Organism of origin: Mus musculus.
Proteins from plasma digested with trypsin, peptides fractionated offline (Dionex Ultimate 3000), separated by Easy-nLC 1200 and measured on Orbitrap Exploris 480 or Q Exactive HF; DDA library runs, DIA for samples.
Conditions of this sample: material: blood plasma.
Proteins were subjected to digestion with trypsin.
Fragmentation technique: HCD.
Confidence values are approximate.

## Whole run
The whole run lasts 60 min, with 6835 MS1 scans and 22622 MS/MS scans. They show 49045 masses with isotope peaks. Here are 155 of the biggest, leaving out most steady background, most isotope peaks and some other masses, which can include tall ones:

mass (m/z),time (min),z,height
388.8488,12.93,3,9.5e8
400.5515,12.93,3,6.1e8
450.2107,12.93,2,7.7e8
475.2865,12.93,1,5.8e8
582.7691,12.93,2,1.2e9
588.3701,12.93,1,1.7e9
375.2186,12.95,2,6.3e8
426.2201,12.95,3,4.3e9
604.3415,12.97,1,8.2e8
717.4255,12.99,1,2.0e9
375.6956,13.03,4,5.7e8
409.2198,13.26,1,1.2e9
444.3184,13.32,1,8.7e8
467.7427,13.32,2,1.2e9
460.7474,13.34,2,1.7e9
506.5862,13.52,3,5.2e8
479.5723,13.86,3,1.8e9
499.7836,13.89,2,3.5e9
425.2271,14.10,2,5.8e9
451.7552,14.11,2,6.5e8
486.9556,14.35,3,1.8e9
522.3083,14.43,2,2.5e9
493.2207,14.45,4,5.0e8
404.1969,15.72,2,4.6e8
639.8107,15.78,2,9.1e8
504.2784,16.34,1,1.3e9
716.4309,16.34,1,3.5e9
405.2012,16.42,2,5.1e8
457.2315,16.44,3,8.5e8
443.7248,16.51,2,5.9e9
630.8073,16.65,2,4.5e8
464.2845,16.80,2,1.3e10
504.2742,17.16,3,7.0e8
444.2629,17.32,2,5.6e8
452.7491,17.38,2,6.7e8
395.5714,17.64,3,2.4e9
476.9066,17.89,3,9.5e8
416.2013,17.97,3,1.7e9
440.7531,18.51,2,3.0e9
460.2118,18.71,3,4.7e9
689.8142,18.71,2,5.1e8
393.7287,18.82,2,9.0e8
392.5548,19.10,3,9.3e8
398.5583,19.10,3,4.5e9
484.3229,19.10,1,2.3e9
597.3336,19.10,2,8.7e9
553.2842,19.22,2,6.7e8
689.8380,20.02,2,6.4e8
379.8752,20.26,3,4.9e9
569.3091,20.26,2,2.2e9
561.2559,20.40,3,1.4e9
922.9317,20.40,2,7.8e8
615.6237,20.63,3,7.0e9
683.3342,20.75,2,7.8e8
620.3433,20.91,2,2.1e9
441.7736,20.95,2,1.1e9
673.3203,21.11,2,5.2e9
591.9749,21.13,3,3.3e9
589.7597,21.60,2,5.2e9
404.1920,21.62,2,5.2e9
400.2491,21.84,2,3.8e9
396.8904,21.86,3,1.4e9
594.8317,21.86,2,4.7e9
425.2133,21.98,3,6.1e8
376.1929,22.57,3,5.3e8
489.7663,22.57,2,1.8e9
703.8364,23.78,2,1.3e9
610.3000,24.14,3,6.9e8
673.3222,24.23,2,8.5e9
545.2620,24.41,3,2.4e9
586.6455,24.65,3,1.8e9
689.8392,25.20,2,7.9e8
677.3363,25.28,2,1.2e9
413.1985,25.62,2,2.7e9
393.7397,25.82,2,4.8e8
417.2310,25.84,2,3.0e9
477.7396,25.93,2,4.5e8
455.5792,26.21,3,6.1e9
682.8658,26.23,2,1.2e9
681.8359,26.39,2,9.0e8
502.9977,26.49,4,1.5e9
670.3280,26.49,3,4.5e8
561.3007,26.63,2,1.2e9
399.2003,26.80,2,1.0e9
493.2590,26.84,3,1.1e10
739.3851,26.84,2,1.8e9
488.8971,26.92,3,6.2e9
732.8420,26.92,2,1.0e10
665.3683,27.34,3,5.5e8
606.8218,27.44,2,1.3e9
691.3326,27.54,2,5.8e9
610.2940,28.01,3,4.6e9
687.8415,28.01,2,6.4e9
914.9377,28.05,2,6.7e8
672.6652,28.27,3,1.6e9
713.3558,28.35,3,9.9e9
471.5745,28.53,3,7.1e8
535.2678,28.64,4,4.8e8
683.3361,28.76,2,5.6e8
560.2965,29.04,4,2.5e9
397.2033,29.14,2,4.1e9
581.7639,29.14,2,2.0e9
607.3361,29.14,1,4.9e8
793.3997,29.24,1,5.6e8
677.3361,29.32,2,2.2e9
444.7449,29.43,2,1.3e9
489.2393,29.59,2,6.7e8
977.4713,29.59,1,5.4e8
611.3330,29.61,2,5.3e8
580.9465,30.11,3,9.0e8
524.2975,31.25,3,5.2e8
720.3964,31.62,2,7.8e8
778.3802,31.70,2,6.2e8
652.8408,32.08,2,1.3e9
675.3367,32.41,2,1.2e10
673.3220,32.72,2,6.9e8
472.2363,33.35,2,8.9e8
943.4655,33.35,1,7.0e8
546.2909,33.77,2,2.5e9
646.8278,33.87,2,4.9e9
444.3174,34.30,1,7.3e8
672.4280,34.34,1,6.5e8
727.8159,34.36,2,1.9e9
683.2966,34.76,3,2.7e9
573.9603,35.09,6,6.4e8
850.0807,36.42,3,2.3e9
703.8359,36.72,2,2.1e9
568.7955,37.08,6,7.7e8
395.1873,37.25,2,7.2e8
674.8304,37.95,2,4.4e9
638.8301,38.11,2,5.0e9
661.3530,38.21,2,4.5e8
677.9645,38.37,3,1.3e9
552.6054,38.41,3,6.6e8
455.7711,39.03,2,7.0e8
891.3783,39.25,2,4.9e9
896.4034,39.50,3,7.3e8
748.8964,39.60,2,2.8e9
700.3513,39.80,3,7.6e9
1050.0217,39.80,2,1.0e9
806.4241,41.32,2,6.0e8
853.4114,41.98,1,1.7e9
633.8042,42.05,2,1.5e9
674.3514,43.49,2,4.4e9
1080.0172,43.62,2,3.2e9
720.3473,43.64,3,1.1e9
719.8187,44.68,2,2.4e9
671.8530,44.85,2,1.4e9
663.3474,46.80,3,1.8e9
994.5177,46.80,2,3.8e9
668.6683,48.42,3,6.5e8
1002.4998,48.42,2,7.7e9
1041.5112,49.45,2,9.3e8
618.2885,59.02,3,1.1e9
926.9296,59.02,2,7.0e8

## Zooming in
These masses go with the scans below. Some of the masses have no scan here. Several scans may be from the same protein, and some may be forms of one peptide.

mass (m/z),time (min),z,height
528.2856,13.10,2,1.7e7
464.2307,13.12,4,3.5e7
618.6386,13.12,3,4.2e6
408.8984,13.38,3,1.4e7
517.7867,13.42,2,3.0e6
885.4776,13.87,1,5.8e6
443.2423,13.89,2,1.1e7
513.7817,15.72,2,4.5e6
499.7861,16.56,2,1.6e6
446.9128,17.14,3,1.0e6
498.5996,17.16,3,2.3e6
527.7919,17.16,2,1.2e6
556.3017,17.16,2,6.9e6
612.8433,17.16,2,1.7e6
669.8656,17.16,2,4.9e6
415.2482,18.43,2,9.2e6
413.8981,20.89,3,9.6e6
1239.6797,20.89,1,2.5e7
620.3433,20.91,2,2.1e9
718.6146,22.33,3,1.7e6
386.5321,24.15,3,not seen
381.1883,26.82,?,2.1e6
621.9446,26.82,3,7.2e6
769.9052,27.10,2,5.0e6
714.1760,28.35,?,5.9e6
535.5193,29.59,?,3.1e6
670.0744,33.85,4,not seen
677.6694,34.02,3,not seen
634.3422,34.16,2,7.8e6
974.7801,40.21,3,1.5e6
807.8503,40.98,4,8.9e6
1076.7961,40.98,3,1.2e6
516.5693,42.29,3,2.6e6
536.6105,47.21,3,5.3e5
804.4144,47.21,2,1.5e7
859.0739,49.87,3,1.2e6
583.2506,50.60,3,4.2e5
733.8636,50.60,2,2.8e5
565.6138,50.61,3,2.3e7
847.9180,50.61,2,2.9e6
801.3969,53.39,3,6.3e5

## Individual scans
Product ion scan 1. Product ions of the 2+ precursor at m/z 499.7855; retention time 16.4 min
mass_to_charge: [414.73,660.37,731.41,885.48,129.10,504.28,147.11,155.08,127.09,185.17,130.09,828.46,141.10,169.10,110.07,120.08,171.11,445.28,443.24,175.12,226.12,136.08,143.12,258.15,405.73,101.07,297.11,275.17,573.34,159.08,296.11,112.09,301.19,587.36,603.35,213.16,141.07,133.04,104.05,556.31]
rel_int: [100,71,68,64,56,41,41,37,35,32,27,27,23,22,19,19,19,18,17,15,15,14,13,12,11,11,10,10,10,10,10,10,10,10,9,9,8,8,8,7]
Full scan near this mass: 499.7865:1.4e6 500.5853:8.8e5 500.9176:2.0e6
Explained peaks: 147.11 (y1) | 275.17 (y2) | 445.28 (y4) | 573.34 (y5) | 660.37 (y6) | 731.41 (y7) | 828.46 (y8) | 414.73 (y8^2+) | 885.48 (y9) | 443.24 (y9^2+) | 171.11 (b2) | 129.10 (y1-H2O) | 130.09 (y1-NH3) | 258.15 (y2-NH3) | 556.31 (y5-NH3) | 405.73 (y8-H2O^2+) | 143.12 (a2) | 127.09 (int. GP-CO) | 141.07 (int. AS-H2O) | 141.10 (int. PA-CO) | 155.08 (int. GP) | 159.08 (int. AS) | 169.10 (int. PA) | 226.12 (int. GPA) | 101.07 (immonium Q)
Top hit: IGPASQGLQK (secure)
Source protein: Carbonic anhydrase 2 (Ca2, P00920)

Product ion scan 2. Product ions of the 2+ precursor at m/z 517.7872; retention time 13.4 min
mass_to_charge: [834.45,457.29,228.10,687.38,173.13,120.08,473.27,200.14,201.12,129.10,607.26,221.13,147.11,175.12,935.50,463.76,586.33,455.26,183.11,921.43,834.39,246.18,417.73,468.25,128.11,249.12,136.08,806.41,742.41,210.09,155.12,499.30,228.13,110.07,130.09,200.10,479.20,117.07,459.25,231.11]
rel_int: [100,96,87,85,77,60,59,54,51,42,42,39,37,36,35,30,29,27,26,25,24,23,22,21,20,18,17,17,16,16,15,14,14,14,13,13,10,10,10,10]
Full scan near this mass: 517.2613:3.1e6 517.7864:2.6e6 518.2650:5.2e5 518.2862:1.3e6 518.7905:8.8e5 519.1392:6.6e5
Explained peaks: 175.12 (y1) | 457.29 (y4) | 586.33 (y5) | 687.38 (y6) | 834.45 (y7) | 417.73 (y7^2+) | 935.50 (y8) | 468.25 (y8^2+) | 201.12 (b2) | 459.25 (y8-H2O^2+) | 183.11 (b2-H2O) | 173.13 (a2) | 221.13 (int. TF-CO) | 231.11 (int. TF-H2O) | 249.12 (int. TF) | 120.08 (immonium F)
Top hit: VTFTEPGKR (secure)
Source protein: Envelope protein (F630007L15Rik, Q3U4K5)
Apparently also in the isolation window: LSGGLGAGSC(cam)R [z=2] - 479.20 (y4) | 607.26 (y6) | 834.39 (y9) | 921.43 (y10)

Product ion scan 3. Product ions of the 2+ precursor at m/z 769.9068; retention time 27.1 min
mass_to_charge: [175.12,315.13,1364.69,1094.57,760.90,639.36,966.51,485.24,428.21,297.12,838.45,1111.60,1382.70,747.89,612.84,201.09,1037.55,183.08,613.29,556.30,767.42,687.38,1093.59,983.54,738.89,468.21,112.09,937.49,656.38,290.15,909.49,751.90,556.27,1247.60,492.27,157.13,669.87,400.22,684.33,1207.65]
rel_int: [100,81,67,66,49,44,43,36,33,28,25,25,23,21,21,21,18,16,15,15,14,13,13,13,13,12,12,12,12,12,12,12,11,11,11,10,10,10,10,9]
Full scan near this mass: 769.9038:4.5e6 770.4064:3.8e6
Explained peaks: 175.12 (y1) | 290.15 (y2) | 656.38 (y5) | 983.54 (y9) | 492.27 (y9^2+) | 1111.60 (y11) | 556.30 (y11^2+) | 612.84 (y12^2+) | 669.87 (y13^2+) | 201.09 (b2) | 315.13 (b3) | 428.21 (b4) | 485.24 (b5) | 556.27 (b6) | 613.29 (b7) | 684.33 (b8) | 1364.69 (b14) | 639.36 (y5-NH3) | 767.42 (y6-NH3) | 838.45 (y7-NH3) | 909.49 (y8-NH3) | 966.51 (y9-NH3) | 1037.55 (y10-NH3) | 1093.59 (y11-H2O) | 1094.57 (y11-NH3) | 1207.65 (y12-NH3) | 183.08 (b2-H2O) | 297.12 (b3-H2O) | 468.21 (b5-NH3) | 400.22 (a4) | 760.90 (precursor-H2O^2+) | 112.09 (immonium R-NH3)
Top hit: (fo)-TANLGAGAAQPLRDR (probable)
Source protein: Apolipoprotein E (Apoe, P08226)

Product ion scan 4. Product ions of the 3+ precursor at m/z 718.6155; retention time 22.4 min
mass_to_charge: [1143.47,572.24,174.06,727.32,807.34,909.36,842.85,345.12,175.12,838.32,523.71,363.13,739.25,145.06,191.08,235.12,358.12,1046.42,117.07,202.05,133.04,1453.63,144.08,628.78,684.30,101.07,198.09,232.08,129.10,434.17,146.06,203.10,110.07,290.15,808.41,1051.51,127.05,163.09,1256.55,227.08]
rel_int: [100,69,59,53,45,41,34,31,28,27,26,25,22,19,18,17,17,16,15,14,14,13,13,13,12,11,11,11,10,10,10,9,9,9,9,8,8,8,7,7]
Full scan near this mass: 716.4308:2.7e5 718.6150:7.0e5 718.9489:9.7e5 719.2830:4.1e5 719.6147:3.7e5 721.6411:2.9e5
Explained peaks: -
Top hit: unknown

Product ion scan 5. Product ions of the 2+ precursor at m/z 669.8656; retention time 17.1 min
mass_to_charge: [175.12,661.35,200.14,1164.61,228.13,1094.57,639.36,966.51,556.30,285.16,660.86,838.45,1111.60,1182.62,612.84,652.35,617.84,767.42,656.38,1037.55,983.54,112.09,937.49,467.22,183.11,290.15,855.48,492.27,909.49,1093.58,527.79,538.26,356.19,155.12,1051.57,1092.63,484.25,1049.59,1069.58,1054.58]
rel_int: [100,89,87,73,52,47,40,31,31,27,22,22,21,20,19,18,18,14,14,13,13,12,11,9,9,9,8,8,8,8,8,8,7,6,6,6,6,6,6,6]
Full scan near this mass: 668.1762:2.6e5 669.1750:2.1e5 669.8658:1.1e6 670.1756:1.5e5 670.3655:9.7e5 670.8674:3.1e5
Against scan 3, this peptide measures about 200.08 Da lighter. Shared peaks include scan 3's y1, y2, y5, y9, y9^2+, y11, y11^2+ and y12^2+. Moved by the same mass: that scan's b4 to 228.13 (b2 here), b5 to 285.16 (b3 here), b6 to 356.19 (b4 here), b8 to 484.25 (b6 here), b14 to 1164.61 (b12 here).
Explained peaks: 175.12 (y1) | 290.15 (y2) | 656.38 (y5) | 855.48 (y7) | 983.54 (y9) | 492.27 (y9^2+) | 1054.58 (y10) | 527.79 (y10^2+) | 1111.60 (y11) | 556.30 (y11^2+) | 612.84 (y12^2+) | 228.13 (b2) | 285.16 (b3) | 356.19 (b4) | 484.25 (b6) | 1049.59 (b11) | 1164.61 (b12) | 639.36 (y5-NH3) | 767.42 (y6-NH3) | 838.45 (y7-NH3) | 909.49 (y8-NH3) | 966.51 (y9-NH3) | 1037.55 (y10-NH3) | 1093.58 (y11-H2O) | 1094.57 (y11-NH3) | 467.22 (b6-NH3) | 538.26 (b7-NH3) | 200.14 (a2) | 660.86 (precursor-H2O^2+) | 661.35 (precursor-NH3^2+) | 112.09 (immonium R-NH3)
Top hit: NLGAGAAQPLRDR (secure)
Source protein: Apolipoprotein E (Apoe, P08226)

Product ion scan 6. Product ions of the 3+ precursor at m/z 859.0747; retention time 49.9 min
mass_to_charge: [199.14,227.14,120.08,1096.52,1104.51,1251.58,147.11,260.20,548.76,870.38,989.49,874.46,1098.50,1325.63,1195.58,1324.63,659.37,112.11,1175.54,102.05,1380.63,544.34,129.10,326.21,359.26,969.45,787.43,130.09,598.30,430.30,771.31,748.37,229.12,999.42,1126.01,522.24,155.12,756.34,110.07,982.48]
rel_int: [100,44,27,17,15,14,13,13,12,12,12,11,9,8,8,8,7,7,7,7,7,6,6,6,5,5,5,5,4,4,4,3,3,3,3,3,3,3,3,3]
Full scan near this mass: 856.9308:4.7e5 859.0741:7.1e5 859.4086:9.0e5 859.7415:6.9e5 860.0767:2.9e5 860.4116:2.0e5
Explained peaks: 147.11 (y1) | 260.20 (y2) | 359.26 (y3) | 430.30 (y4) | 544.34 (y5) | 659.37 (y6) | 787.43 (y7) | 874.46 (y8) | 989.49 (y9) | 1104.51 (y10) | 1251.58 (y11) | 1380.63 (y12) | 227.14 (b2) | 326.21 (b3) | 748.37 (b7) | 982.48 (b9) | 1096.52 (b10) | 548.76 (b10^2+) | 1195.58 (b11) | 598.30 (b11^2+) | 1324.63 (b12) | 129.10 (y1-H2O) | 130.09 (y1-NH3) | 199.14 (a2) | 229.12 (int. VE) | 102.05 (immonium E) | 110.07 (immonium H) | 120.08 (immonium F) | 1325.63 (b12 M+1)
Top hit: (+26)-SIVNNGHSFNVEFDDSQDNAVLK (probable)
Source protein: Carbonic anhydrase 2 (Ca2, P00920)

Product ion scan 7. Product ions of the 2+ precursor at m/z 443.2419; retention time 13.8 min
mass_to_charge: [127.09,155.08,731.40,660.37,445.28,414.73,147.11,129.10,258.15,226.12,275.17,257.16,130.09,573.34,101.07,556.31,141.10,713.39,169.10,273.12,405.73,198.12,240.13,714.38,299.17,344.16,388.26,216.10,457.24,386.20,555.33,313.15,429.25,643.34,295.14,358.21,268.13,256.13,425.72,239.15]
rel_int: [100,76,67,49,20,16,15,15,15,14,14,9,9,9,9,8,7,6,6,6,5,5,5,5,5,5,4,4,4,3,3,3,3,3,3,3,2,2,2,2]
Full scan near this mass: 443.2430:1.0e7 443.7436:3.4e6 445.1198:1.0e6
Against scan 1, this peptide measures about 113.09 Da lighter. The peaks in common include scan 1's y1, y2, y4, y5, y6, y7 and y8^2+.
Explained peaks: 147.11 (y1) | 275.17 (y2) | 388.26 (y3) | 445.28 (y4) | 573.34 (y5) | 660.37 (y6) | 731.40 (y7) | 414.73 (y8^2+) | 155.08 (b2) | 226.12 (b3) | 313.15 (b4) | 129.10 (y1-H2O) | 130.09 (y1-NH3) | 257.16 (y2-H2O) | 258.15 (y2-NH3) | 556.31 (y5-NH3) | 643.34 (y6-NH3) | 713.39 (y7-H2O) | 714.38 (y7-NH3) | 405.73 (y8-H2O^2+) | 295.14 (b4-H2O) | 127.09 (a2) | 198.12 (a3) | 141.10 (int. PA-CO) | 169.10 (int. PA) | 216.10 (int. SQ) | 256.13 (int. PAS) | 273.12 (int. SQG) | 299.17 (int. QGL) | 344.16 (int. ASQG) | 386.20 (int. SQGL) | 101.07 (immonium Q)
Top hit: GPASQGLQK (secure)
Source protein: Carbonic anhydrase 2 (Ca2, P00920)

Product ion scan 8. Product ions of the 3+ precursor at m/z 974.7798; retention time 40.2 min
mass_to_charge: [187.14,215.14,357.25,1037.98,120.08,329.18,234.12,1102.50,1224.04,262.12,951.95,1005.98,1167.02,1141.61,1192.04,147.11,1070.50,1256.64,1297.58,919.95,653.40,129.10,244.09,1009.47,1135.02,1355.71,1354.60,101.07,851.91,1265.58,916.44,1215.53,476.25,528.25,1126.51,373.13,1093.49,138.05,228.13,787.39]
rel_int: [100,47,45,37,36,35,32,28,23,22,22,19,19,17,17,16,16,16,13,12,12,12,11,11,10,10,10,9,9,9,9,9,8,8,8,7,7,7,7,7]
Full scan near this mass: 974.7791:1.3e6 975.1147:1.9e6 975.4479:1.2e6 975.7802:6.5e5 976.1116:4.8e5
Explained peaks: 147.11 (y1) | 357.25 (y3) | 653.40 (y6) | 1141.61 (y9) | 1256.64 (y10) | 1355.71 (y11) | 787.39 (y13^2+) | 851.91 (y14^2+) | 916.44 (y15^2+) | 951.95 (y16^2+) | 1009.47 (y17^2+) | 1037.98 (y18^2+) | 1102.50 (y19^2+) | 1167.02 (y20^2+) | 1224.04 (y21^2+) | 1297.58 (y22^2+) | 1354.60 (y23^2+) | 215.14 (b2) | 329.18 (b3) | 476.25 (b4) | 129.10 (y1-H2O) | 919.95 (y16-CH4SO^2+) | 1005.98 (y18-CH4SO^2+) | 1070.50 (y19-CH4SO^2+) | 1093.49 (y19-H2O^2+) | 1135.02 (y20-CH4SO^2+) | 1192.04 (y21-CH4SO^2+) | 1215.53 (y21-NH3^2+) | 1265.58 (y22-CH4SO^2+) | 187.14 (a2) | 228.13 (int. LN) | 234.12 (int. NF-CO) | 244.09 (int. NE) | 262.12 (int. NF) | 373.13 (int. NEE) | 101.07 (immonium Q) | 120.08 (immonium F)
Top hit: TLNFNEEGDAEEAM(ox)VDNW(diox)RPAQPLK (probable)
Source protein: Carbonic anhydrase 2 (Ca2, P00920)

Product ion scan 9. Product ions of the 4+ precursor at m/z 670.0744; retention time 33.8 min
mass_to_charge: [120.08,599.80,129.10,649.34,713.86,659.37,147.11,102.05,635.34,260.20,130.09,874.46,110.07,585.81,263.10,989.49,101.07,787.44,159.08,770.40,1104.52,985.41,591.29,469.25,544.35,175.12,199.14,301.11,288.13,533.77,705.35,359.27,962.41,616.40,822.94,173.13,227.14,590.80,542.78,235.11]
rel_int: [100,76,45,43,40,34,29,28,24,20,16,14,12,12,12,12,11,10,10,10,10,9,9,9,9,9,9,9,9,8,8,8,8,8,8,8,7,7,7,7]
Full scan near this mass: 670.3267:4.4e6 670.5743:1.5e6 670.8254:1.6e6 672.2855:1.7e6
Against scan 6, the neutral mass is about 102.07 Da heavier. Recurring here: scan 6's y2, y3, y5, y6, y7, y8, y9 and y10. Shifted by that mass, divided by the ion's charge: that scan's b10^2+ to 599.80 (b11^2+ here), b11^2+ to 649.34 (b12^2+ here).
Explained peaks: 147.11 (y1) | 260.20 (y2) | 359.27 (y3) | 544.35 (y5) | 659.37 (y6) | 787.44 (y7) | 874.46 (y8) | 989.49 (y9) | 1104.52 (y10) | 469.25 (b9^2+) | 542.78 (b10^2+) | 599.80 (b11^2+) | 649.34 (b12^2+) | 713.86 (b13^2+) | 129.10 (y1-H2O) | 130.09 (y1-NH3) | 770.40 (y7-NH3) | 533.77 (b10-H2O^2+) | 590.80 (b11-H2O^2+) | 591.29 (b11-NH3^2+) | 705.35 (b13-NH3^2+) | 235.11 (int. SF) | 263.10 (int. FD) | 301.11 (int. DNA) | 101.07 (immonium Q) | 102.05 (immonium E) | 110.07 (immonium H) | 120.08 (immonium F)
Top hit: KSIVNNGHSFNVEFDDSQDNAVLK (secure)
Source protein: Carbonic anhydrase 2 (Ca2, P00920)

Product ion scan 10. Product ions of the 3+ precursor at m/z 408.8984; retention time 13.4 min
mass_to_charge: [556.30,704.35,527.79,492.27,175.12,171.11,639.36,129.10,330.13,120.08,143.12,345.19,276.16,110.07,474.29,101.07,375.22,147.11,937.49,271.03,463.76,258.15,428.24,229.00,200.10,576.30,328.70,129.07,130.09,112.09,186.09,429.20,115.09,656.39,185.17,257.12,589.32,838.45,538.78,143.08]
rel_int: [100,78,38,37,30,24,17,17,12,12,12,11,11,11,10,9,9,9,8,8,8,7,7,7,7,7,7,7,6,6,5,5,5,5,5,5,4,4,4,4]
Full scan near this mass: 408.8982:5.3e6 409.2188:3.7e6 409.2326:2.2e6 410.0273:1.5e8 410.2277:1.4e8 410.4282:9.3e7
Relative to scan 5, the neutral mass is about 114.04 Da lighter. Recurring here: scan 5's y1, y5, y9^2+, y10^2+ and y11^2+. Shifted by that mass: scan 5's b3 to 171.11 (b2 here).
Explained peaks: 175.12 (y1) | 656.39 (y5) | 328.70 (y5^2+) | 428.24 (y7^2+) | 463.76 (y8^2+) | 492.27 (y9^2+) | 527.79 (y10^2+) | 556.30 (y11^2+) | 171.11 (b2) | 639.36 (y5-NH3) | 838.45 (y7-NH3) | 143.12 (a2) | 115.09 (int. AA-CO) | 129.07 (int. GA) | 143.08 (int. AA) | 186.09 (int. GAG) | 200.10 (int. AQ) | 257.12 (int. GAGA) | 101.07 (immonium Q) | 112.09 (immonium R-NH3)
Top hit: LGAGAAQPLRDR (secure)
Source protein: Apolipoprotein E (Apoe, P08226)

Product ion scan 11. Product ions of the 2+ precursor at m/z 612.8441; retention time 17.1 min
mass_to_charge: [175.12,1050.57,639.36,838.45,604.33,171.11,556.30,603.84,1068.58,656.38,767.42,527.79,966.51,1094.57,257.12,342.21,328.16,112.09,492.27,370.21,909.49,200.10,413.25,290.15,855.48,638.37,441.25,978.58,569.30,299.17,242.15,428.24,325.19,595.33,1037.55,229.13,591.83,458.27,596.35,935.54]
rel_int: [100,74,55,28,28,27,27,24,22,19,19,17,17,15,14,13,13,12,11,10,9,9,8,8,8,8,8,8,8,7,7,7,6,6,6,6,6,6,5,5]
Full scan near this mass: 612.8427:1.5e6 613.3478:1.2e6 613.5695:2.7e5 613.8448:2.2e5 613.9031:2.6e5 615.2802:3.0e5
Same neutral mass as scan 10, in a different charge state, but 4 min later. The peaks in common include that scan's b2, y1, y5, y7^2+, y9^2+, y10^2+ and y11^2+.
Explained peaks: 175.12 (y1) | 290.15 (y2) | 656.38 (y5) | 855.48 (y7) | 428.24 (y7^2+) | 492.27 (y9^2+) | 527.79 (y10^2+) | 556.30 (y11^2+) | 171.11 (b2) | 242.15 (b3) | 299.17 (b4) | 370.21 (b5) | 441.25 (b6) | 569.30 (b7) | 935.54 (b10) | 1050.57 (b11) | 638.37 (y5-H2O) | 639.36 (y5-NH3) | 767.42 (y6-NH3) | 838.45 (y7-NH3) | 909.49 (y8-NH3) | 966.51 (y9-NH3) | 1037.55 (y10-NH3) | 1094.57 (y11-NH3) | 342.21 (a5) | 413.25 (a6) | 603.84 (precursor-H2O^2+) | 604.33 (precursor-NH3^2+) | 200.10 (int. AQ) | 257.12 (int. GAGA) | 328.16 (int. GAAQ) | 112.09 (immonium R-NH3)
Top hit: LGAGAAQPLRDR (secure)
Source protein: Apolipoprotein E (Apoe, P08226)

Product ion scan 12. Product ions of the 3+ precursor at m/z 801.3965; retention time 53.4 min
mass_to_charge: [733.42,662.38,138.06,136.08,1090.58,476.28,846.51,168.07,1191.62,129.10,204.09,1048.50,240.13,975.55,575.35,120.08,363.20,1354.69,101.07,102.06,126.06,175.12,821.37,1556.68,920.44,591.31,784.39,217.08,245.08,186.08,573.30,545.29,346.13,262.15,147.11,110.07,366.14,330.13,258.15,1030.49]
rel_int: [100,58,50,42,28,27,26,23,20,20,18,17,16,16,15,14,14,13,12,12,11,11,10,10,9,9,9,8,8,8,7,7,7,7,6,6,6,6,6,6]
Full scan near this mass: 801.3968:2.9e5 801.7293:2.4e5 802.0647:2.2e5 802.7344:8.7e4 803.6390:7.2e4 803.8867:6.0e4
Explained peaks: 175.12 (y1) | 262.15 (y2) | 363.20 (y3) | 476.28 (y4) | 575.35 (y5) | 662.38 (y6) | 733.42 (y7) | 846.51 (y8) | 975.55 (y9) | 1090.58 (y10) | 1191.62 (y11) | 1354.69 (y12) | 258.15 (b2) | 591.31 (b5) | 821.37 (b7) | 920.44 (b8) | 1048.50 (b9) | 1556.68 (b13) | 240.13 (b2-H2O) | 573.30 (b5-H2O) | 1030.49 (b9-H2O) | 102.06 (a1) | 217.08 (int. TD) | 245.08 (int. DE) | 330.13 (int. VDD) | 346.13 (int. TDE) | 101.07 (immonium Q) | 136.08 (immonium Y)
Top hit: EKYAVDDVQYTDEIASVLTSR (secure)
Source protein: Xaa-Pro dipeptidase (Pepd, Q11136)

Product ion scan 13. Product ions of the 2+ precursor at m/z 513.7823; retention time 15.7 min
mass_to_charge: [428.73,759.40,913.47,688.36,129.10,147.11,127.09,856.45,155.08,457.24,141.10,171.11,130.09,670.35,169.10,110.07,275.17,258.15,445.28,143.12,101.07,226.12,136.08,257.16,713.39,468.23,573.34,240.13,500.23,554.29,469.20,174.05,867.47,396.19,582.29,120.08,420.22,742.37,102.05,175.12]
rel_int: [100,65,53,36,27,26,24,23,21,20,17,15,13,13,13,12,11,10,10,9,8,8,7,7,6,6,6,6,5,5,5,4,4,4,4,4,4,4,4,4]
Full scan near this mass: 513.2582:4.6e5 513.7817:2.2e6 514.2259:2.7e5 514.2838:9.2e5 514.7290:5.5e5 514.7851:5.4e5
Compared with scan 1, the neutral mass is about 27.99 Da heavier. Shared peaks include scan 1's b2, y1, y2, y4 and y5. Shifted by that mass, divided by the ion's charge: that scan's y6 to 688.36, y7 to 759.40, y8 to 856.45, y8^2+ to 428.73, y9 to 913.47.
Explained peaks: 147.11 (y1) | 275.17 (y2) | 445.28 (y4) | 573.34 (y5) | 688.36 (y6) | 759.40 (y7) | 856.45 (y8) | 428.73 (y8^2+) | 913.47 (y9) | 457.24 (y9^2+) | 171.11 (b2) | 582.29 (b6) | 129.10 (y1-H2O) | 130.09 (y1-NH3) | 257.16 (y2-H2O) | 258.15 (y2-NH3) | 670.35 (y6-H2O) | 742.37 (y7-NH3) | 420.22 (y8-NH3^2+) | 143.12 (a2) | 554.29 (a6) | 127.09 (int. GP-CO) | 141.10 (int. PA-CO) | 155.08 (int. GP) | 169.10 (int. PA) | 226.12 (int. GPA) | 469.20 (int. PAS(fo)QG) | 101.07 (immonium Q)
Top hit: IGPAS(fo)QGLQK (probable)
Source protein: Carbonic anhydrase 2 (Ca2, P00920)

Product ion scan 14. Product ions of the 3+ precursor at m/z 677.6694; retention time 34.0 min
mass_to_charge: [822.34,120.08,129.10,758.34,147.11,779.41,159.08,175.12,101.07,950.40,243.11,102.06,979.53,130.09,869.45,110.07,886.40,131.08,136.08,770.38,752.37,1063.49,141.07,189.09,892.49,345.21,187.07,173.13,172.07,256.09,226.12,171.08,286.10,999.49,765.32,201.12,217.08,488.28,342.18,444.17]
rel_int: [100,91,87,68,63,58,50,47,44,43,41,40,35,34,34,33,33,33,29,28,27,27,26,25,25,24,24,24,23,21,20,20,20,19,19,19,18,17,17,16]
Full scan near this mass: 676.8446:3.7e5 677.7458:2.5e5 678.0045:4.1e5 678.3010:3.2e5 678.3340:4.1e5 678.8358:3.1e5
Explained peaks: 175.12 (y1) | 765.32 (y6) | 822.34 (y7) | 950.40 (y8) | 1063.49 (y9) | 172.07 (b2) | 243.11 (b3) | 342.18 (b4) | 770.38 (b9) | 869.45 (b10) | 758.34 (y7-CH4SO) | 886.40 (y8-CH4SO) | 999.49 (y9-CH4SO) | 752.37 (b9-H2O) | 101.07 (immonium Q) | 102.06 (immonium E)
Top hit: NGAVQAASAVVLQGGEEM(ox)QR (secure)
Source protein: Xaa-Pro dipeptidase (Pepd, Q11136)

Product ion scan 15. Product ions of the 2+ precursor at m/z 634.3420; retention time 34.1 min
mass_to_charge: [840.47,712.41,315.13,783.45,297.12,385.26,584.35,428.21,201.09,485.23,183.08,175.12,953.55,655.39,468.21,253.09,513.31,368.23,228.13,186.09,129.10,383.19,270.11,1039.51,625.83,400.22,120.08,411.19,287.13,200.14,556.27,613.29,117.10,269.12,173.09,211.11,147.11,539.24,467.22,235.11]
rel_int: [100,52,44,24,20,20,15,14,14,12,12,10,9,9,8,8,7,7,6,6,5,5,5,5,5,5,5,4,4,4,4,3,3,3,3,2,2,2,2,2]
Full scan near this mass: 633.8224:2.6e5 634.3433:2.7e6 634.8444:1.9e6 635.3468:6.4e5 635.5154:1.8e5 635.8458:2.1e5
Relative to scan 3, the neutral mass is about 271.13 Da lighter. The peaks in common include that scan's b2, b3, b4, b5, b6, b7 and y1. Moved by the same mass: that scan's y5 to 385.26 (y3 here), y9 to 712.41 (y7 here), y11 to 840.47 (y9 here).
Explained peaks: 175.12 (y1) | 385.26 (y3) | 513.31 (y4) | 584.35 (y5) | 655.39 (y6) | 712.41 (y7) | 783.45 (y8) | 840.47 (y9) | 953.55 (y10) | 201.09 (b2) | 315.13 (b3) | 428.21 (b4) | 485.23 (b5) | 556.27 (b6) | 613.29 (b7) | 368.23 (y3-NH3) | 183.08 (b2-H2O) | 297.12 (b3-H2O) | 411.19 (b4-NH3) | 467.22 (b5-H2O) | 468.21 (b5-NH3) | 539.24 (b6-NH3) | 173.09 (a2) | 287.13 (a3) | 400.22 (a4) | 625.83 (precursor-NH3^2+) | 186.09 (int. AN) | 200.14 (int. NL-CO) | 228.13 (int. NL)
Top hit: (fo)-TANLGAGAAQPLR (favoured); or T(fo)ANLGAGAAQPLR (outside chance)
Source protein: Apolipoprotein E (Apoe, P08226)

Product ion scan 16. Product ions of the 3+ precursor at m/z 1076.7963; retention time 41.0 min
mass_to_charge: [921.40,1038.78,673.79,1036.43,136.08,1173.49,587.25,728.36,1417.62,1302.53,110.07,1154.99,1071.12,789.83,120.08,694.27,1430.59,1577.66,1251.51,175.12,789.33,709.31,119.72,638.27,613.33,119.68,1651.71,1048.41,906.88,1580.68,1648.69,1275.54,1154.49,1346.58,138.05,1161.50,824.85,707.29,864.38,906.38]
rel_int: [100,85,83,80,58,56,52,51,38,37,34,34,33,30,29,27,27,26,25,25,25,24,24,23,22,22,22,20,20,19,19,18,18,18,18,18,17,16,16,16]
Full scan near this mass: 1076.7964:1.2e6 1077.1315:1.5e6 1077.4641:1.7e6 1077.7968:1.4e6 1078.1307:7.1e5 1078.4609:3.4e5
Explained peaks: 175.12 (y1) | 694.27 (y5) | 864.38 (y7) | 921.40 (y8) | 1036.43 (y9) | 1173.49 (y10) | 587.25 (y10^2+) | 1302.53 (y11) | 1430.59 (y12) | 1577.66 (y13) | 789.33 (y13^2+) | 1648.69 (y14) | 824.85 (y14^2+) | 906.38 (y15^2+) | 613.33 (b5) | 728.36 (b6) | 1048.41 (b8) | 1161.50 (b9) | 1275.54 (b10) | 638.27 (b10^2+) | 1346.58 (b11) | 673.79 (b11^2+) | 1417.62 (b12) | 709.31 (b12^2+) | 1580.68 (b13) | 1651.71 (b14) | 1154.49 (b19^2+) | 707.29 (y12-NH3^2+) | 1071.12 (precursor-NH3^3+) | 110.07 (immonium H) | 120.08 (immonium F) | 136.08 (immonium Y) | 789.83 (y13^2+ M+1) | 906.88 (y15^2+ M+1) | 1154.99 (b19^2+ M+1)
Top hit: DIRVEDC(cam)C(cam)LNAAYAFQEHDGGLC(cam)QAC(cam)R (secure)
Source protein: Properdin (Cfp, P11680)

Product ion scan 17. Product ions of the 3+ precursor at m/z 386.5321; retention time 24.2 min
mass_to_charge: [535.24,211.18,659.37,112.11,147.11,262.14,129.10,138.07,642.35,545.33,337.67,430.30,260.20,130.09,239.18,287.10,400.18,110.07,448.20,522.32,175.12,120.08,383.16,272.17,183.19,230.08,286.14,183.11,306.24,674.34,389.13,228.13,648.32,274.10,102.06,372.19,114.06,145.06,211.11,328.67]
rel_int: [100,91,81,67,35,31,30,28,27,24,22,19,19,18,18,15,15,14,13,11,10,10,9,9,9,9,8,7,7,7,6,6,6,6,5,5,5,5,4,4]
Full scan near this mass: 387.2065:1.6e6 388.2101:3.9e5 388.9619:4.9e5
Explained peaks: -
Top hit: unknown

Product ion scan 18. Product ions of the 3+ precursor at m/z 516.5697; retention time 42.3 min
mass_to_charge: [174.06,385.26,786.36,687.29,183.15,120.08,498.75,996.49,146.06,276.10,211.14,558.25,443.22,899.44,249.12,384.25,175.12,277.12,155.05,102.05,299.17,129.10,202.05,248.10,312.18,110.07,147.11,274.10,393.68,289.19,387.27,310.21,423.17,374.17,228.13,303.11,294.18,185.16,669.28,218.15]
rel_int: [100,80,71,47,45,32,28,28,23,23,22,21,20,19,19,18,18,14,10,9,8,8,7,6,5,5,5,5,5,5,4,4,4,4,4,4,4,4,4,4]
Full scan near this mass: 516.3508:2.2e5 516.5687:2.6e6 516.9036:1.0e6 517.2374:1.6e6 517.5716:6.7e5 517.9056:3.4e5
Explained peaks: 175.12 (y1) | 312.18 (y2) | 443.22 (y3) | 558.25 (y4) | 687.29 (y5) | 786.36 (y6) | 393.68 (y6^2+) | 899.44 (y7) | 996.49 (y8) | 498.75 (y8^2+) | 276.10 (b2) | 423.17 (b3) | 669.28 (y5-H2O) | 248.10 (a2) | 183.15 (int. PI-CO) | 211.14 (int. PI) | 249.12 (int. FE-CO) | 277.12 (int. FE) | 310.21 (int. PIV) | 374.17 (int. FEP) | 102.05 (immonium E) | 110.07 (immonium H) | 120.08 (immonium F)
Top hit: GW(diox)FEPIVEDMHR (probable)
Source protein: Apolipoprotein E (Apoe, P08226)

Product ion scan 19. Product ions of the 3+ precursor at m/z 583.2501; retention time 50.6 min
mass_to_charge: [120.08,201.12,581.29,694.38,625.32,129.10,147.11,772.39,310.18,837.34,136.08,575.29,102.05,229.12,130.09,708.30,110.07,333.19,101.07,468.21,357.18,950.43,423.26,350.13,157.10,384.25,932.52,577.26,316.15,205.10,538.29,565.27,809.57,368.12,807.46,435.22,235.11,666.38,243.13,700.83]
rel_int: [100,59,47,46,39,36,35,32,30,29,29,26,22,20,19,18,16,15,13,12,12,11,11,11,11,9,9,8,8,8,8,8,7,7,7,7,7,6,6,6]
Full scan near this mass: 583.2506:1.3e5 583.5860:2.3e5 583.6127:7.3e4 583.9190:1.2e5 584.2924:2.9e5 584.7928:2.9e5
Explained peaks: 147.11 (y1) | 310.18 (y2) | 423.26 (y3) | 538.29 (y4) | 625.32 (y5) | 772.39 (y6) | 229.12 (b2) | 129.10 (y1-H2O) | 130.09 (y1-NH3) | 201.12 (a2) | 235.11 (int. FS) | 243.13 (int. EL) | 316.15 (int. SDI) | 350.13 (int. FSD) | 102.05 (immonium E) | 110.07 (immonium H) | 120.08 (immonium F) | 136.08 (immonium Y)
Top hit: DLISHDELFSDIYK + an iron(III) ion in place of three protons (+52.911 Da) (site open) (probable)
Source protein: Translationally-controlled tumor protein (Tpt1, P63028)

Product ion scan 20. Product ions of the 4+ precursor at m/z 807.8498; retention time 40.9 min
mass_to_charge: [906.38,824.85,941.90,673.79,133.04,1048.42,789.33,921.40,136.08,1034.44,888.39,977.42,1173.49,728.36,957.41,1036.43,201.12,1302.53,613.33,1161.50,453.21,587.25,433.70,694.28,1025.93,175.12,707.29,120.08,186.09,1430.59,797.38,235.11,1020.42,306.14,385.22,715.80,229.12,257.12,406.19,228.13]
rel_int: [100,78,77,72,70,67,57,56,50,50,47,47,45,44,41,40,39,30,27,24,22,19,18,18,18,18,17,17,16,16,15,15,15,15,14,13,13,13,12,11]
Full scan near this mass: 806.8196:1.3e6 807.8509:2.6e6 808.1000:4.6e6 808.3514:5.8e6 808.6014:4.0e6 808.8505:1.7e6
Same neutral mass as scan 16, at another charge and at about the same time. The peaks in common include scan 16's y9, y10, y10^2+, y11, y12, y13^2+, y14^2+ and y15^2+.
Explained peaks: 175.12 (y1) | 406.19 (y3) | 694.28 (y5) | 921.40 (y8) | 1036.43 (y9) | 1173.49 (y10) | 587.25 (y10^2+) | 1302.53 (y11) | 1430.59 (y12) | 715.80 (y12^2+) | 789.33 (y13^2+) | 824.85 (y14^2+) | 906.38 (y15^2+) | 941.90 (y16^2+) | 977.42 (y17^2+) | 1034.44 (y18^2+) | 229.12 (b2) | 385.22 (b3) | 613.33 (b5) | 728.36 (b6) | 888.39 (b7) | 1048.42 (b8) | 1161.50 (b9) | 673.79 (b11^2+) | 707.29 (y12-NH3^2+) | 1025.93 (y18-NH3^2+) | 201.12 (a2) | 1020.42 (a8) | 186.09 (int. NA) | 228.13 (int. LN) | 235.11 (int. AY) | 257.12 (int. NAA) | 306.14 (int. AAY) | 453.21 (int. AYAF) | 120.08 (immonium F) | 133.04 (immonium C(cam)) | 136.08 (immonium Y)
Top hit: DIRVEDC(cam)C(cam)LNAAYAFQEHDGGLC(cam)QAC(cam)R (secure)
Source protein: Properdin (Cfp, P11680)

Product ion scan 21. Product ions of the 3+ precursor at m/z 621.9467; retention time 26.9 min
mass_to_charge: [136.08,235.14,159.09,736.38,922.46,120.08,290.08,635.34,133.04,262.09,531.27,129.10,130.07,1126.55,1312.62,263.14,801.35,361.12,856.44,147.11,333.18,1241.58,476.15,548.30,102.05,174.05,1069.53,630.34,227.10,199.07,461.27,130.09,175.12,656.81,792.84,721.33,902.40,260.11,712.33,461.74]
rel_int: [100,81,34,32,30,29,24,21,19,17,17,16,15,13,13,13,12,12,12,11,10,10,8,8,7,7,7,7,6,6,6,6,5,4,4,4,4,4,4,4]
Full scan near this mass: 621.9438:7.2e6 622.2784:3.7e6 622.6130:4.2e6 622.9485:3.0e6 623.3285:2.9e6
Explained peaks: 147.11 (y1) | 333.18 (y3) | 461.27 (y4) | 548.30 (y5) | 635.34 (y6) | 736.38 (y7) | 922.46 (y8) | 461.74 (y8^2+) | 1069.53 (y9) | 1126.55 (y10) | 1241.58 (y11) | 1312.62 (y12) | 656.81 (y12^2+) | 721.33 (y13^2+) | 801.35 (y14^2+) | 263.14 (b2) | 129.10 (y1-H2O) | 130.09 (y1-NH3) | 712.33 (y13-H2O^2+) | 792.84 (y14-NH3^2+) | 235.14 (a2) | 260.11 (int. VC(cam)) | 262.09 (int. C(cam)E-CO) | 290.08 (int. C(cam)E) | 361.12 (int. C(cam)EA) | 476.15 (int. C(cam)EAD) | 102.05 (immonium E) | 120.08 (immonium F) | 133.04 (immonium C(cam)) | 136.08 (immonium Y) | 159.09 (immonium W)
Top hit: YVC(cam)EADGFWTSSKGEK (secure)
Source protein: Mannan-binding lectin serine protease 2 (Masp2, Q91WP0)

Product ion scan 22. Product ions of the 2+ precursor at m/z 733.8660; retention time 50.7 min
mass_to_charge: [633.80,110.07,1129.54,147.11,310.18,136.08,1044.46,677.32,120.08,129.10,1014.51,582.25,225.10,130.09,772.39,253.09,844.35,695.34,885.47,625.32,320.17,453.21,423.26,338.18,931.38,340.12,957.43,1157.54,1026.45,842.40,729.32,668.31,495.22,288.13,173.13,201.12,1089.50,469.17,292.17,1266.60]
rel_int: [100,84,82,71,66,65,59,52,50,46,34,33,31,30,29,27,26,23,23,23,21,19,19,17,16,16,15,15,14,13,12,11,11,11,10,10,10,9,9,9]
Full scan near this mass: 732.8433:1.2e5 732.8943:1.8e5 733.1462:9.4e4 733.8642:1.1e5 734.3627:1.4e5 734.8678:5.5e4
Compared with scan 19, the neutral mass is about 281.01 Da lighter. The two peak together, so the shorter may have broken off the longer in the ion source. Shared peaks include scan 19's y1, y2, y3, y5 and y6.
Explained peaks: 147.11 (y1) | 310.18 (y2) | 423.26 (y3) | 625.32 (y5) | 772.39 (y6) | 885.47 (y7) | 1014.51 (y8) | 1129.54 (y9) | 1266.60 (y10) | 633.80 (y10^2+) | 677.32 (y11^2+) | 201.12 (b2) | 338.18 (b3) | 453.21 (b4) | 582.25 (b5) | 695.34 (b6) | 842.40 (b7) | 1044.46 (b9) | 1157.54 (b10) | 129.10 (y1-H2O) | 130.09 (y1-NH3) | 292.17 (y2-H2O) | 668.31 (y11-H2O^2+) | 320.17 (b3-H2O) | 1026.45 (b9-H2O) | 173.13 (a2) | 225.10 (int. SH) | 253.09 (int. HD) | 340.12 (int. SHD) | 469.17 (int. SHDE) | 495.22 (int. HDEL) | 110.07 (immonium H) | 120.08 (immonium F) | 136.08 (immonium Y)
Top hit: ISHDELFSDIYK (probable)
Source protein: Translationally-controlled tumor protein (Tpt1, P63028)

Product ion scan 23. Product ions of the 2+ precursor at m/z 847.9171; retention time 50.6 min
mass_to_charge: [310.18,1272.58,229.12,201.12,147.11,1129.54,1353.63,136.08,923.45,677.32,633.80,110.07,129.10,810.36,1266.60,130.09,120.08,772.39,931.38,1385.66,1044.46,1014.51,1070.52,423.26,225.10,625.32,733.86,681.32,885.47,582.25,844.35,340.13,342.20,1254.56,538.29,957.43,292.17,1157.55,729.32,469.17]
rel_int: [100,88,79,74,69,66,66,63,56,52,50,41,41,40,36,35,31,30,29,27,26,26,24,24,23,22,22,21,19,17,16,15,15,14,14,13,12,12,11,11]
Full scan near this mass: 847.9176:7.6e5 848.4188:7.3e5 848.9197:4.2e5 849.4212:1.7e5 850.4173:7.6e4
Relative to scan 19, the neutral mass is about 52.91 Da lighter. Shared peaks include scan 19's b2, y1, y2, y3, y4, y5 and y6.
Explained peaks: 147.11 (y1) | 310.18 (y2) | 423.26 (y3) | 538.29 (y4) | 625.32 (y5) | 772.39 (y6) | 885.47 (y7) | 1014.51 (y8) | 1129.54 (y9) | 1266.60 (y10) | 633.80 (y10^2+) | 1353.63 (y11) | 677.32 (y11^2+) | 733.86 (y12^2+) | 229.12 (b2) | 342.20 (b3) | 681.32 (b6) | 810.36 (b7) | 923.45 (b8) | 1070.52 (b9) | 1157.55 (b10) | 1272.58 (b11) | 1385.66 (b12) | 129.10 (y1-H2O) | 130.09 (y1-NH3) | 292.17 (y2-H2O) | 1254.56 (b11-H2O) | 201.12 (a2) | 225.10 (int. SH) | 340.13 (int. SHD) | 469.17 (int. SHDE) | 110.07 (immonium H) | 120.08 (immonium F) | 136.08 (immonium Y)
Top hit: DLISHDELFSDIYK (secure)
Source protein: Translationally-controlled tumor protein (Tpt1, P63028)

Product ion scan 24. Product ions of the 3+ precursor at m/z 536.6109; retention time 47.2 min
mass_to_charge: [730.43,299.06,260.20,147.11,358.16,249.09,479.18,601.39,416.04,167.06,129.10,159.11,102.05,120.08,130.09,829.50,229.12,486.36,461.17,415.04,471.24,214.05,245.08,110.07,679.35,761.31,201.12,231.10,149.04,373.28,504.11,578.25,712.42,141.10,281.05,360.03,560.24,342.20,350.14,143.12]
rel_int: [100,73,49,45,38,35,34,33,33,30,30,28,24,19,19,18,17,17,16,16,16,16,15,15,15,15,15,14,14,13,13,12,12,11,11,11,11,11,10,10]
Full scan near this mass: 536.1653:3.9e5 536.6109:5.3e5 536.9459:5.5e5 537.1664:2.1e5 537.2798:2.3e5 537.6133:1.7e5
Explained peaks: 147.11 (y1) | 260.20 (y2) | 373.28 (y3) | 486.36 (y4) | 601.39 (y5) | 730.43 (y6) | 829.50 (y7) | 249.09 (b2) | 350.14 (b3) | 479.18 (b4) | 578.25 (b5) | 129.10 (y1-H2O) | 130.09 (y1-NH3) | 712.42 (y6-H2O) | 461.17 (b4-H2O) | 560.24 (b5-H2O) | 761.31 (b8-H2O) | 201.12 (int. EV-CO) | 229.12 (int. EV) | 231.10 (int. TE) | 245.08 (int. ED) | 342.20 (int. DLI) | 358.16 (int. EDL) | 471.24 (int. EDLI) | 102.05 (immonium E)
Top hit: TM(ox)TEVGGSVEDLILK (secure)
Source protein: Cathepsin D (Ctsd, P18242)

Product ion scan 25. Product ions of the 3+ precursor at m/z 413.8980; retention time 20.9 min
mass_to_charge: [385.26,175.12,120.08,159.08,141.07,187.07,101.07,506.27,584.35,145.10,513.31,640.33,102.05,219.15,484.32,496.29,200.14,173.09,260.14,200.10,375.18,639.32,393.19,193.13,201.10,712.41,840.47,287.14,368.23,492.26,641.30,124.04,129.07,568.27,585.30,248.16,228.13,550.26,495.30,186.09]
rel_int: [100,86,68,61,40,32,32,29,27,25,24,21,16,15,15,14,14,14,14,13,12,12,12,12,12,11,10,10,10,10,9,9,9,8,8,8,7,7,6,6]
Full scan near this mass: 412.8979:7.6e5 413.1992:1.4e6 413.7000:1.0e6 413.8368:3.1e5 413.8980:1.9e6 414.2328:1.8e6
Explained peaks: 175.12 (y1) | 385.26 (y3) | 193.13 (y3^2+) | 513.31 (y4) | 584.35 (y5) | 712.41 (y7) | 840.47 (y9) | 173.09 (b2) | 287.14 (b3) | 585.30 (b7) | 368.23 (y3-NH3) | 495.30 (y4-H2O) | 496.29 (y4-NH3) | 568.27 (b7-NH3) | 145.10 (a2) | 129.07 (int. GA) | 186.09 (int. AN) | 200.10 (int. AQ) | 200.14 (int. NL-CO) | 228.13 (int. NL) | 101.07 (immonium Q)
Top hit: TANLGAGAAQPLR (secure)
Source protein: Apolipoprotein E (Apoe, P08226)

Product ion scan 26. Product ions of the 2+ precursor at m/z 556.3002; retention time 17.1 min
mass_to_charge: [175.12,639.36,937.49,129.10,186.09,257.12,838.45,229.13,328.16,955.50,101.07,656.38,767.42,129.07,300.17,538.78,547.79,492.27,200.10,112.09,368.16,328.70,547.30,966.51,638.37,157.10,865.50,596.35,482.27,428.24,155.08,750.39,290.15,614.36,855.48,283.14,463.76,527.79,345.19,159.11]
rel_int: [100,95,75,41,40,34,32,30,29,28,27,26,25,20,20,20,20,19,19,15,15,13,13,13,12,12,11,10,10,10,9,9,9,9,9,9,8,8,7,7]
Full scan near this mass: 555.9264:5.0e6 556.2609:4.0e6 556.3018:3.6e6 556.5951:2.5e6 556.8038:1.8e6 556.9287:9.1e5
Relative to scan 10, this peptide measures about 113.09 Da lighter. The peaks in common include that scan's y1, y5, y5^2+, y7^2+, y8^2+, y9^2+ and y10^2+.
Explained peaks: 175.12 (y1) | 290.15 (y2) | 656.38 (y5) | 328.70 (y5^2+) | 855.48 (y7) | 428.24 (y7^2+) | 463.76 (y8^2+) | 492.27 (y9^2+) | 527.79 (y10^2+) | 129.07 (b2) | 186.09 (b3) | 257.12 (b4) | 328.16 (b5) | 937.49 (b10) | 638.37 (y5-H2O) | 639.36 (y5-NH3) | 767.42 (y6-NH3) | 838.45 (y7-NH3) | 966.51 (y9-NH3) | 101.07 (a2) | 229.13 (a4) | 300.17 (a5) | 547.30 (precursor-H2O^2+) | 547.79 (precursor-NH3^2+) | 200.10 (int. AQ) | 482.27 (int. PLRD) | 112.09 (immonium R-NH3)
Top hit: GAGAAQPLRDR (secure)
Source protein: Apolipoprotein E (Apoe, P08226)

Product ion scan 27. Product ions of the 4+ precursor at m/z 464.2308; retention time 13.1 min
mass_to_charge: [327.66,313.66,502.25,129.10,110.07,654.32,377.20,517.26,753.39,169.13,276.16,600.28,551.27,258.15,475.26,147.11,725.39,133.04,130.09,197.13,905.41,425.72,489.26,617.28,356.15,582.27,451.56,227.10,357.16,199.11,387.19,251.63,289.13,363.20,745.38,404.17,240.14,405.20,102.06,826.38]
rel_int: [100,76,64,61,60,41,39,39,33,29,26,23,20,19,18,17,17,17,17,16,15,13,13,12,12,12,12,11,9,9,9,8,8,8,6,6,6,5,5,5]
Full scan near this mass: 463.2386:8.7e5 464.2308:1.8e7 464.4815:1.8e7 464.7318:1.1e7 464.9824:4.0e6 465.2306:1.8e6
Explained peaks: 147.11 (y1) | 276.16 (y2) | 405.20 (y3) | 502.25 (y4) | 251.63 (y4^2+) | 617.28 (y5) | 745.38 (y6) | 905.41 (y7) | 551.27 (y9^2+) | 404.17 (b3) | 517.26 (b4) | 654.32 (b5) | 327.66 (b5^2+) | 753.39 (b6) | 377.20 (b6^2+) | 425.72 (b7^2+) | 475.26 (b8^2+) | 451.56 (b11^3+) | 129.10 (y1-H2O) | 130.09 (y1-NH3) | 258.15 (y2-H2O) | 387.19 (y3-H2O) | 489.26 (a4) | 725.39 (a6) | 169.13 (int. VP-CO) | 197.13 (int. VP) | 199.11 (int. PE-CO) | 227.10 (int. PE) | 289.13 (int. C(cam)K) | 356.15 (int. PEE) | 357.16 (int. PVC(cam)) | 600.28 (int. PVC(cam)KD) | 102.06 (immonium E) | 110.07 (immonium H) | 133.04 (immonium C(cam))
Top hit: RSC(cam)LHVPVC(cam)KDPEEK (secure)
Source protein: Properdin (Cfp, P11680)

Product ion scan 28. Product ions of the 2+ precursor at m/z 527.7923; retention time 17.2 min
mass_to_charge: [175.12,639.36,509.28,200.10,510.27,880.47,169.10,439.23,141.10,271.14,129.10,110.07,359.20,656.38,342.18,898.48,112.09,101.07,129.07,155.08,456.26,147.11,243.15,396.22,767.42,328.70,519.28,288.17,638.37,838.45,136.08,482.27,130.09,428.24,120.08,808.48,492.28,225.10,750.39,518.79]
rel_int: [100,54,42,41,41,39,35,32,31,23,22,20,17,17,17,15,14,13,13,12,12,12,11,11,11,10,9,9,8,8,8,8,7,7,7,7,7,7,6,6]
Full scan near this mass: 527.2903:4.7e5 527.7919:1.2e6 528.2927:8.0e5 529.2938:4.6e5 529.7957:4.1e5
Compared with scan 26, this peptide measures about 57.02 Da lighter. The two peak together, so the shorter may have broken off the longer in the ion source. Recurring here: that scan's y1, y5, y5^2+, y7^2+ and y9^2+. Moved by the same mass: that scan's b3 to 129.07 (b2 here), b4 to 200.10 (b3 here), b5 to 271.14 (b4 here), b10 to 880.47 (b9 here).
Explained peaks: 175.12 (y1) | 656.38 (y5) | 328.70 (y5^2+) | 428.24 (y7^2+) | 492.28 (y9^2+) | 129.07 (b2) | 200.10 (b3) | 271.14 (b4) | 880.47 (b9) | 638.37 (y5-H2O) | 639.36 (y5-NH3) | 767.42 (y6-NH3) | 838.45 (y7-NH3) | 101.07 (a2) | 243.15 (a4) | 518.79 (precursor-H2O^2+) | 519.28 (precursor-NH3^2+) | 482.27 (int. PLRD) | 112.09 (immonium R-NH3)
Top hit: AGAAQPLRDR (secure)
Source protein: Apolipoprotein E (Apoe, P08226)

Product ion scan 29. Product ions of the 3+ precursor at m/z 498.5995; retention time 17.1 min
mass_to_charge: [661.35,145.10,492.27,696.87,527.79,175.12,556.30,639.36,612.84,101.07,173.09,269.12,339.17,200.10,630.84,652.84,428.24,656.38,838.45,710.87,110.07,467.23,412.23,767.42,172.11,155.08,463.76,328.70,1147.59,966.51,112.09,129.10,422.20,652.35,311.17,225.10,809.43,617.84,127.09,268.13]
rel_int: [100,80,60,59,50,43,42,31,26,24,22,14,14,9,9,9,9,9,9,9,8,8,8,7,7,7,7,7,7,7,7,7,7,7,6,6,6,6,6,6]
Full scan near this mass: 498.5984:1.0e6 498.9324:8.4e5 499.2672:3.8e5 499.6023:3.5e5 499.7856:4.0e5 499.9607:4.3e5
Relative to scan 3, the neutral mass is about 45.02 Da lighter. Recurring here: that scan's y1, y5, y9^2+, y11^2+ and y12^2+.
Explained peaks: 175.12 (y1) | 656.38 (y5) | 328.70 (y5^2+) | 428.24 (y7^2+) | 463.76 (y8^2+) | 492.27 (y9^2+) | 527.79 (y10^2+) | 556.30 (y11^2+) | 612.84 (y12^2+) | 661.35 (y13^2+) | 696.87 (y14^2+) | 173.09 (b2) | 639.36 (y5-NH3) | 767.42 (y6-NH3) | 838.45 (y7-NH3) | 966.51 (y9-NH3) | 652.35 (y13-H2O^2+) | 652.84 (y13-NH3^2+) | 155.08 (b2-H2O) | 422.20 (b5-H2O) | 145.10 (a2) | 172.11 (int. AQ-CO) | 200.10 (int. AQ) | 268.13 (int. N(-nh3)LG) | 339.17 (int. AN(-nh3)LG) | 101.07 (immonium Q) | 112.09 (immonium R-NH3)
Top hit: TAN(-nh3)LGAGAAQPLRDR (probable)
Source protein: Apolipoprotein E (Apoe, P08226)

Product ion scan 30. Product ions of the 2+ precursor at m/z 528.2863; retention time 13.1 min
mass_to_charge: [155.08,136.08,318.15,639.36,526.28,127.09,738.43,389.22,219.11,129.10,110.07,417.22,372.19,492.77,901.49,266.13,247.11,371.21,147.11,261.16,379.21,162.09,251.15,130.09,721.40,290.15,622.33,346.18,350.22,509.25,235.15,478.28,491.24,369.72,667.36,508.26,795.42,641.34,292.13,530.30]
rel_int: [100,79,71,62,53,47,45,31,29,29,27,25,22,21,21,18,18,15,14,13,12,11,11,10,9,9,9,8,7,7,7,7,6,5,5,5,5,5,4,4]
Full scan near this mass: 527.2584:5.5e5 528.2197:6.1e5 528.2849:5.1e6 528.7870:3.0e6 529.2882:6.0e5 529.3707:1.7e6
Explained peaks: 147.11 (y1) | 261.16 (y2) | 389.22 (y3) | 526.28 (y4) | 639.36 (y5) | 738.43 (y6) | 369.72 (y6^2+) | 901.49 (y7) | 155.08 (b2) | 318.15 (b3) | 417.22 (b4) | 530.30 (b5) | 667.36 (b6) | 795.42 (b7) | 129.10 (y1-H2O) | 130.09 (y1-NH3) | 371.21 (y3-H2O) | 372.19 (y3-NH3) | 508.26 (y4-H2O) | 509.25 (y4-NH3) | 622.33 (y5-NH3) | 721.40 (y6-NH3) | 127.09 (a2) | 290.15 (a3) | 251.15 (int. LH) | 266.13 (int. HQ) | 350.22 (int. VLH) | 379.21 (int. LHQ) | 478.28 (int. VLHQ) | 110.07 (immonium H) | 136.08 (immonium Y)
Top hit: (+26)-AGYVLHQNK (probable)
Source protein: Mannan-binding lectin serine protease 2 (Masp2, Q91WP0)

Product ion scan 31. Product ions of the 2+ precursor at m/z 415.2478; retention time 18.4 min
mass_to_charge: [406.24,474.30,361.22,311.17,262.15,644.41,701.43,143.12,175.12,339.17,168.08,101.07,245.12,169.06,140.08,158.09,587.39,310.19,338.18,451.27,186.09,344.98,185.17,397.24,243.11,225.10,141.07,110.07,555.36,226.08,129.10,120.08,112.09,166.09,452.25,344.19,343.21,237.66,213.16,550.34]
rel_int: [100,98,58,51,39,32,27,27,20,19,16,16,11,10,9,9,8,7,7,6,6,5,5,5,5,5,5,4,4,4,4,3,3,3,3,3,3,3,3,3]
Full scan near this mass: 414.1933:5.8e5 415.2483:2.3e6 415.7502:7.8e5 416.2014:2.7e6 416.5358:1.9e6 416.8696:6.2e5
Explained peaks: 175.12 (y1) | 262.15 (y2) | 361.22 (y3) | 474.30 (y4) | 237.66 (y4^2+) | 587.39 (y5) | 644.41 (y6) | 701.43 (y7) | 186.09 (b2) | 243.11 (b3) | 245.12 (y2-NH3) | 343.21 (y3-H2O) | 344.19 (y3-NH3) | 168.08 (b2-H2O) | 169.06 (b2-NH3) | 225.10 (b3-H2O) | 226.08 (b3-NH3) | 338.18 (b4-H2O) | 339.17 (b4-NH3) | 451.27 (b5-H2O) | 452.25 (b5-NH3) | 550.34 (b6-H2O) | 101.07 (a1) | 158.09 (a2) | 406.24 (precursor-H2O^2+) | 185.17 (int. LV-CO) | 213.16 (int. LV) | 112.09 (immonium R-NH3)
Top hit: QGGILVSR (secure)
Source protein: CMRF35-like molecule 9 (Cd300lg, Q1ERP8)

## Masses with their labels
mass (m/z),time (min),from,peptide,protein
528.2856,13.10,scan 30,(+26)-AGYVLHQNK,Masp2
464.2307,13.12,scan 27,RSC(cam)LHVPVC(cam)KDPEEK,Cfp
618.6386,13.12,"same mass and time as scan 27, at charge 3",RSC(cam)LHVPVC(cam)KDPEEK,Cfp
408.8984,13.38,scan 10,LGAGAAQPLRDR,Apoe
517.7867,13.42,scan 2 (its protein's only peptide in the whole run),VTFTEPGKR,Envelope protein (Q3U4K5) (rests on one peptide)
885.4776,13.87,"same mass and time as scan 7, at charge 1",GPASQGLQK,Ca2
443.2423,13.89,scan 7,GPASQGLQK,Ca2
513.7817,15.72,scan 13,IGPAS(fo)QGLQK,Ca2
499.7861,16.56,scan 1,IGPASQGLQK,Ca2
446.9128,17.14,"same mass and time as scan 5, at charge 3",NLGAGAAQPLRDR,Apoe
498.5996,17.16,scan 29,TAN(-nh3)LGAGAAQPLRDR,Apoe
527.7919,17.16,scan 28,AGAAQPLRDR,Apoe
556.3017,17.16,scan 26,GAGAAQPLRDR,Apoe
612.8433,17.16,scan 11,LGAGAAQPLRDR,Apoe
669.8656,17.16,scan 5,NLGAGAAQPLRDR,Apoe
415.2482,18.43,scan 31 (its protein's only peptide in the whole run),QGGILVSR,Cd300lg (rests on one peptide)
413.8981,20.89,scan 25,TANLGAGAAQPLR,Apoe
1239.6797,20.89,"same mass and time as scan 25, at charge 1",TANLGAGAAQPLR,Apoe
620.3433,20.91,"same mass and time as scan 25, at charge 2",TANLGAGAAQPLR,Apoe
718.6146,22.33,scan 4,unknown,-
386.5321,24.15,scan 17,unknown,-
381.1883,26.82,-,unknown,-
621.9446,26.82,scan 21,YVC(cam)EADGFWTSSKGEK,Masp2
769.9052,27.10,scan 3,(fo)-TANLGAGAAQPLRDR,Apoe
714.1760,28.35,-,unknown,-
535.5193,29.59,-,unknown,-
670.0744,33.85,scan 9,KSIVNNGHSFNVEFDDSQDNAVLK,Ca2
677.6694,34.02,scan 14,NGAVQAASAVVLQGGEEM(ox)QR,Pepd
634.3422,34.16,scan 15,(fo)-TANLGAGAAQPLR (site uncertain),Apoe
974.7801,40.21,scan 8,TLNFNEEGDAEEAM(ox)VDNW(diox)RPAQPLK,Ca2
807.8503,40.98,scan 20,DIRVEDC(cam)C(cam)LNAAYAFQEHDGGLC(cam)QAC(cam)R,Cfp
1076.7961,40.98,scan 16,DIRVEDC(cam)C(cam)LNAAYAFQEHDGGLC(cam)QAC(cam)R,Cfp
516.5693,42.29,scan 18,GW(diox)FEPIVEDMHR,Apoe
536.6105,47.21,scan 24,TM(ox)TEVGGSVEDLILK,Ctsd
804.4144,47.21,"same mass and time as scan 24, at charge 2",TM(ox)TEVGGSVEDLILK,Ctsd
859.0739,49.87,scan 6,(+26)-SIVNNGHSFNVEFDDSQDNAVLK,Ca2
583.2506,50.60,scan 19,"DLISHDELFSDIYK plus an iron(III) ion in place of three protons (+52.911 Da), site not determined",Tpt1
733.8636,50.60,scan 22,ISHDELFSDIYK,Tpt1
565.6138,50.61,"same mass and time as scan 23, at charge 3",DLISHDELFSDIYK,Tpt1
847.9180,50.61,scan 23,DLISHDELFSDIYK,Tpt1
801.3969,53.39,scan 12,EKYAVDDVQYTDEIASVLTSR,Pepd

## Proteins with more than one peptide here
- Scans 1, 6, 7, 8, 9 and 13: 5 peptides of Carbonic anhydrase 2 (Ca2, P00920). These scans cover residues 57-80, 149-158 and 227-251 of its 260 residues.
- Scans 3, 5, 10, 11, 15, 18, 25, 26, 28 and 29: 7 peptides of Apolipoprotein E (Apoe, P08226). These scans cover residues 202-216 and 273-284 of its 311 residues.
- Scans 12 and 14: 2 peptides of Xaa-Pro dipeptidase (Pepd, Q11136). These scans cover residues 37-56 and 119-139 of its 493 residues.
- Scans 16, 20 and 27: 2 peptides of Properdin (Cfp, P11680). These scans cover residues 46-72 and 448-462 of its 464 residues.
- Scans 19, 22 and 23: 2 peptides of Translationally-controlled tumor protein (Tpt1, P63028). These scans cover residues 6-19 of its 172 residues.
- Scans 21 and 30: 2 peptides of Mannan-binding lectin serine protease 2 (Masp2, Q91WP0). These scans cover residues 169-177 and 409-424 of its 685 residues.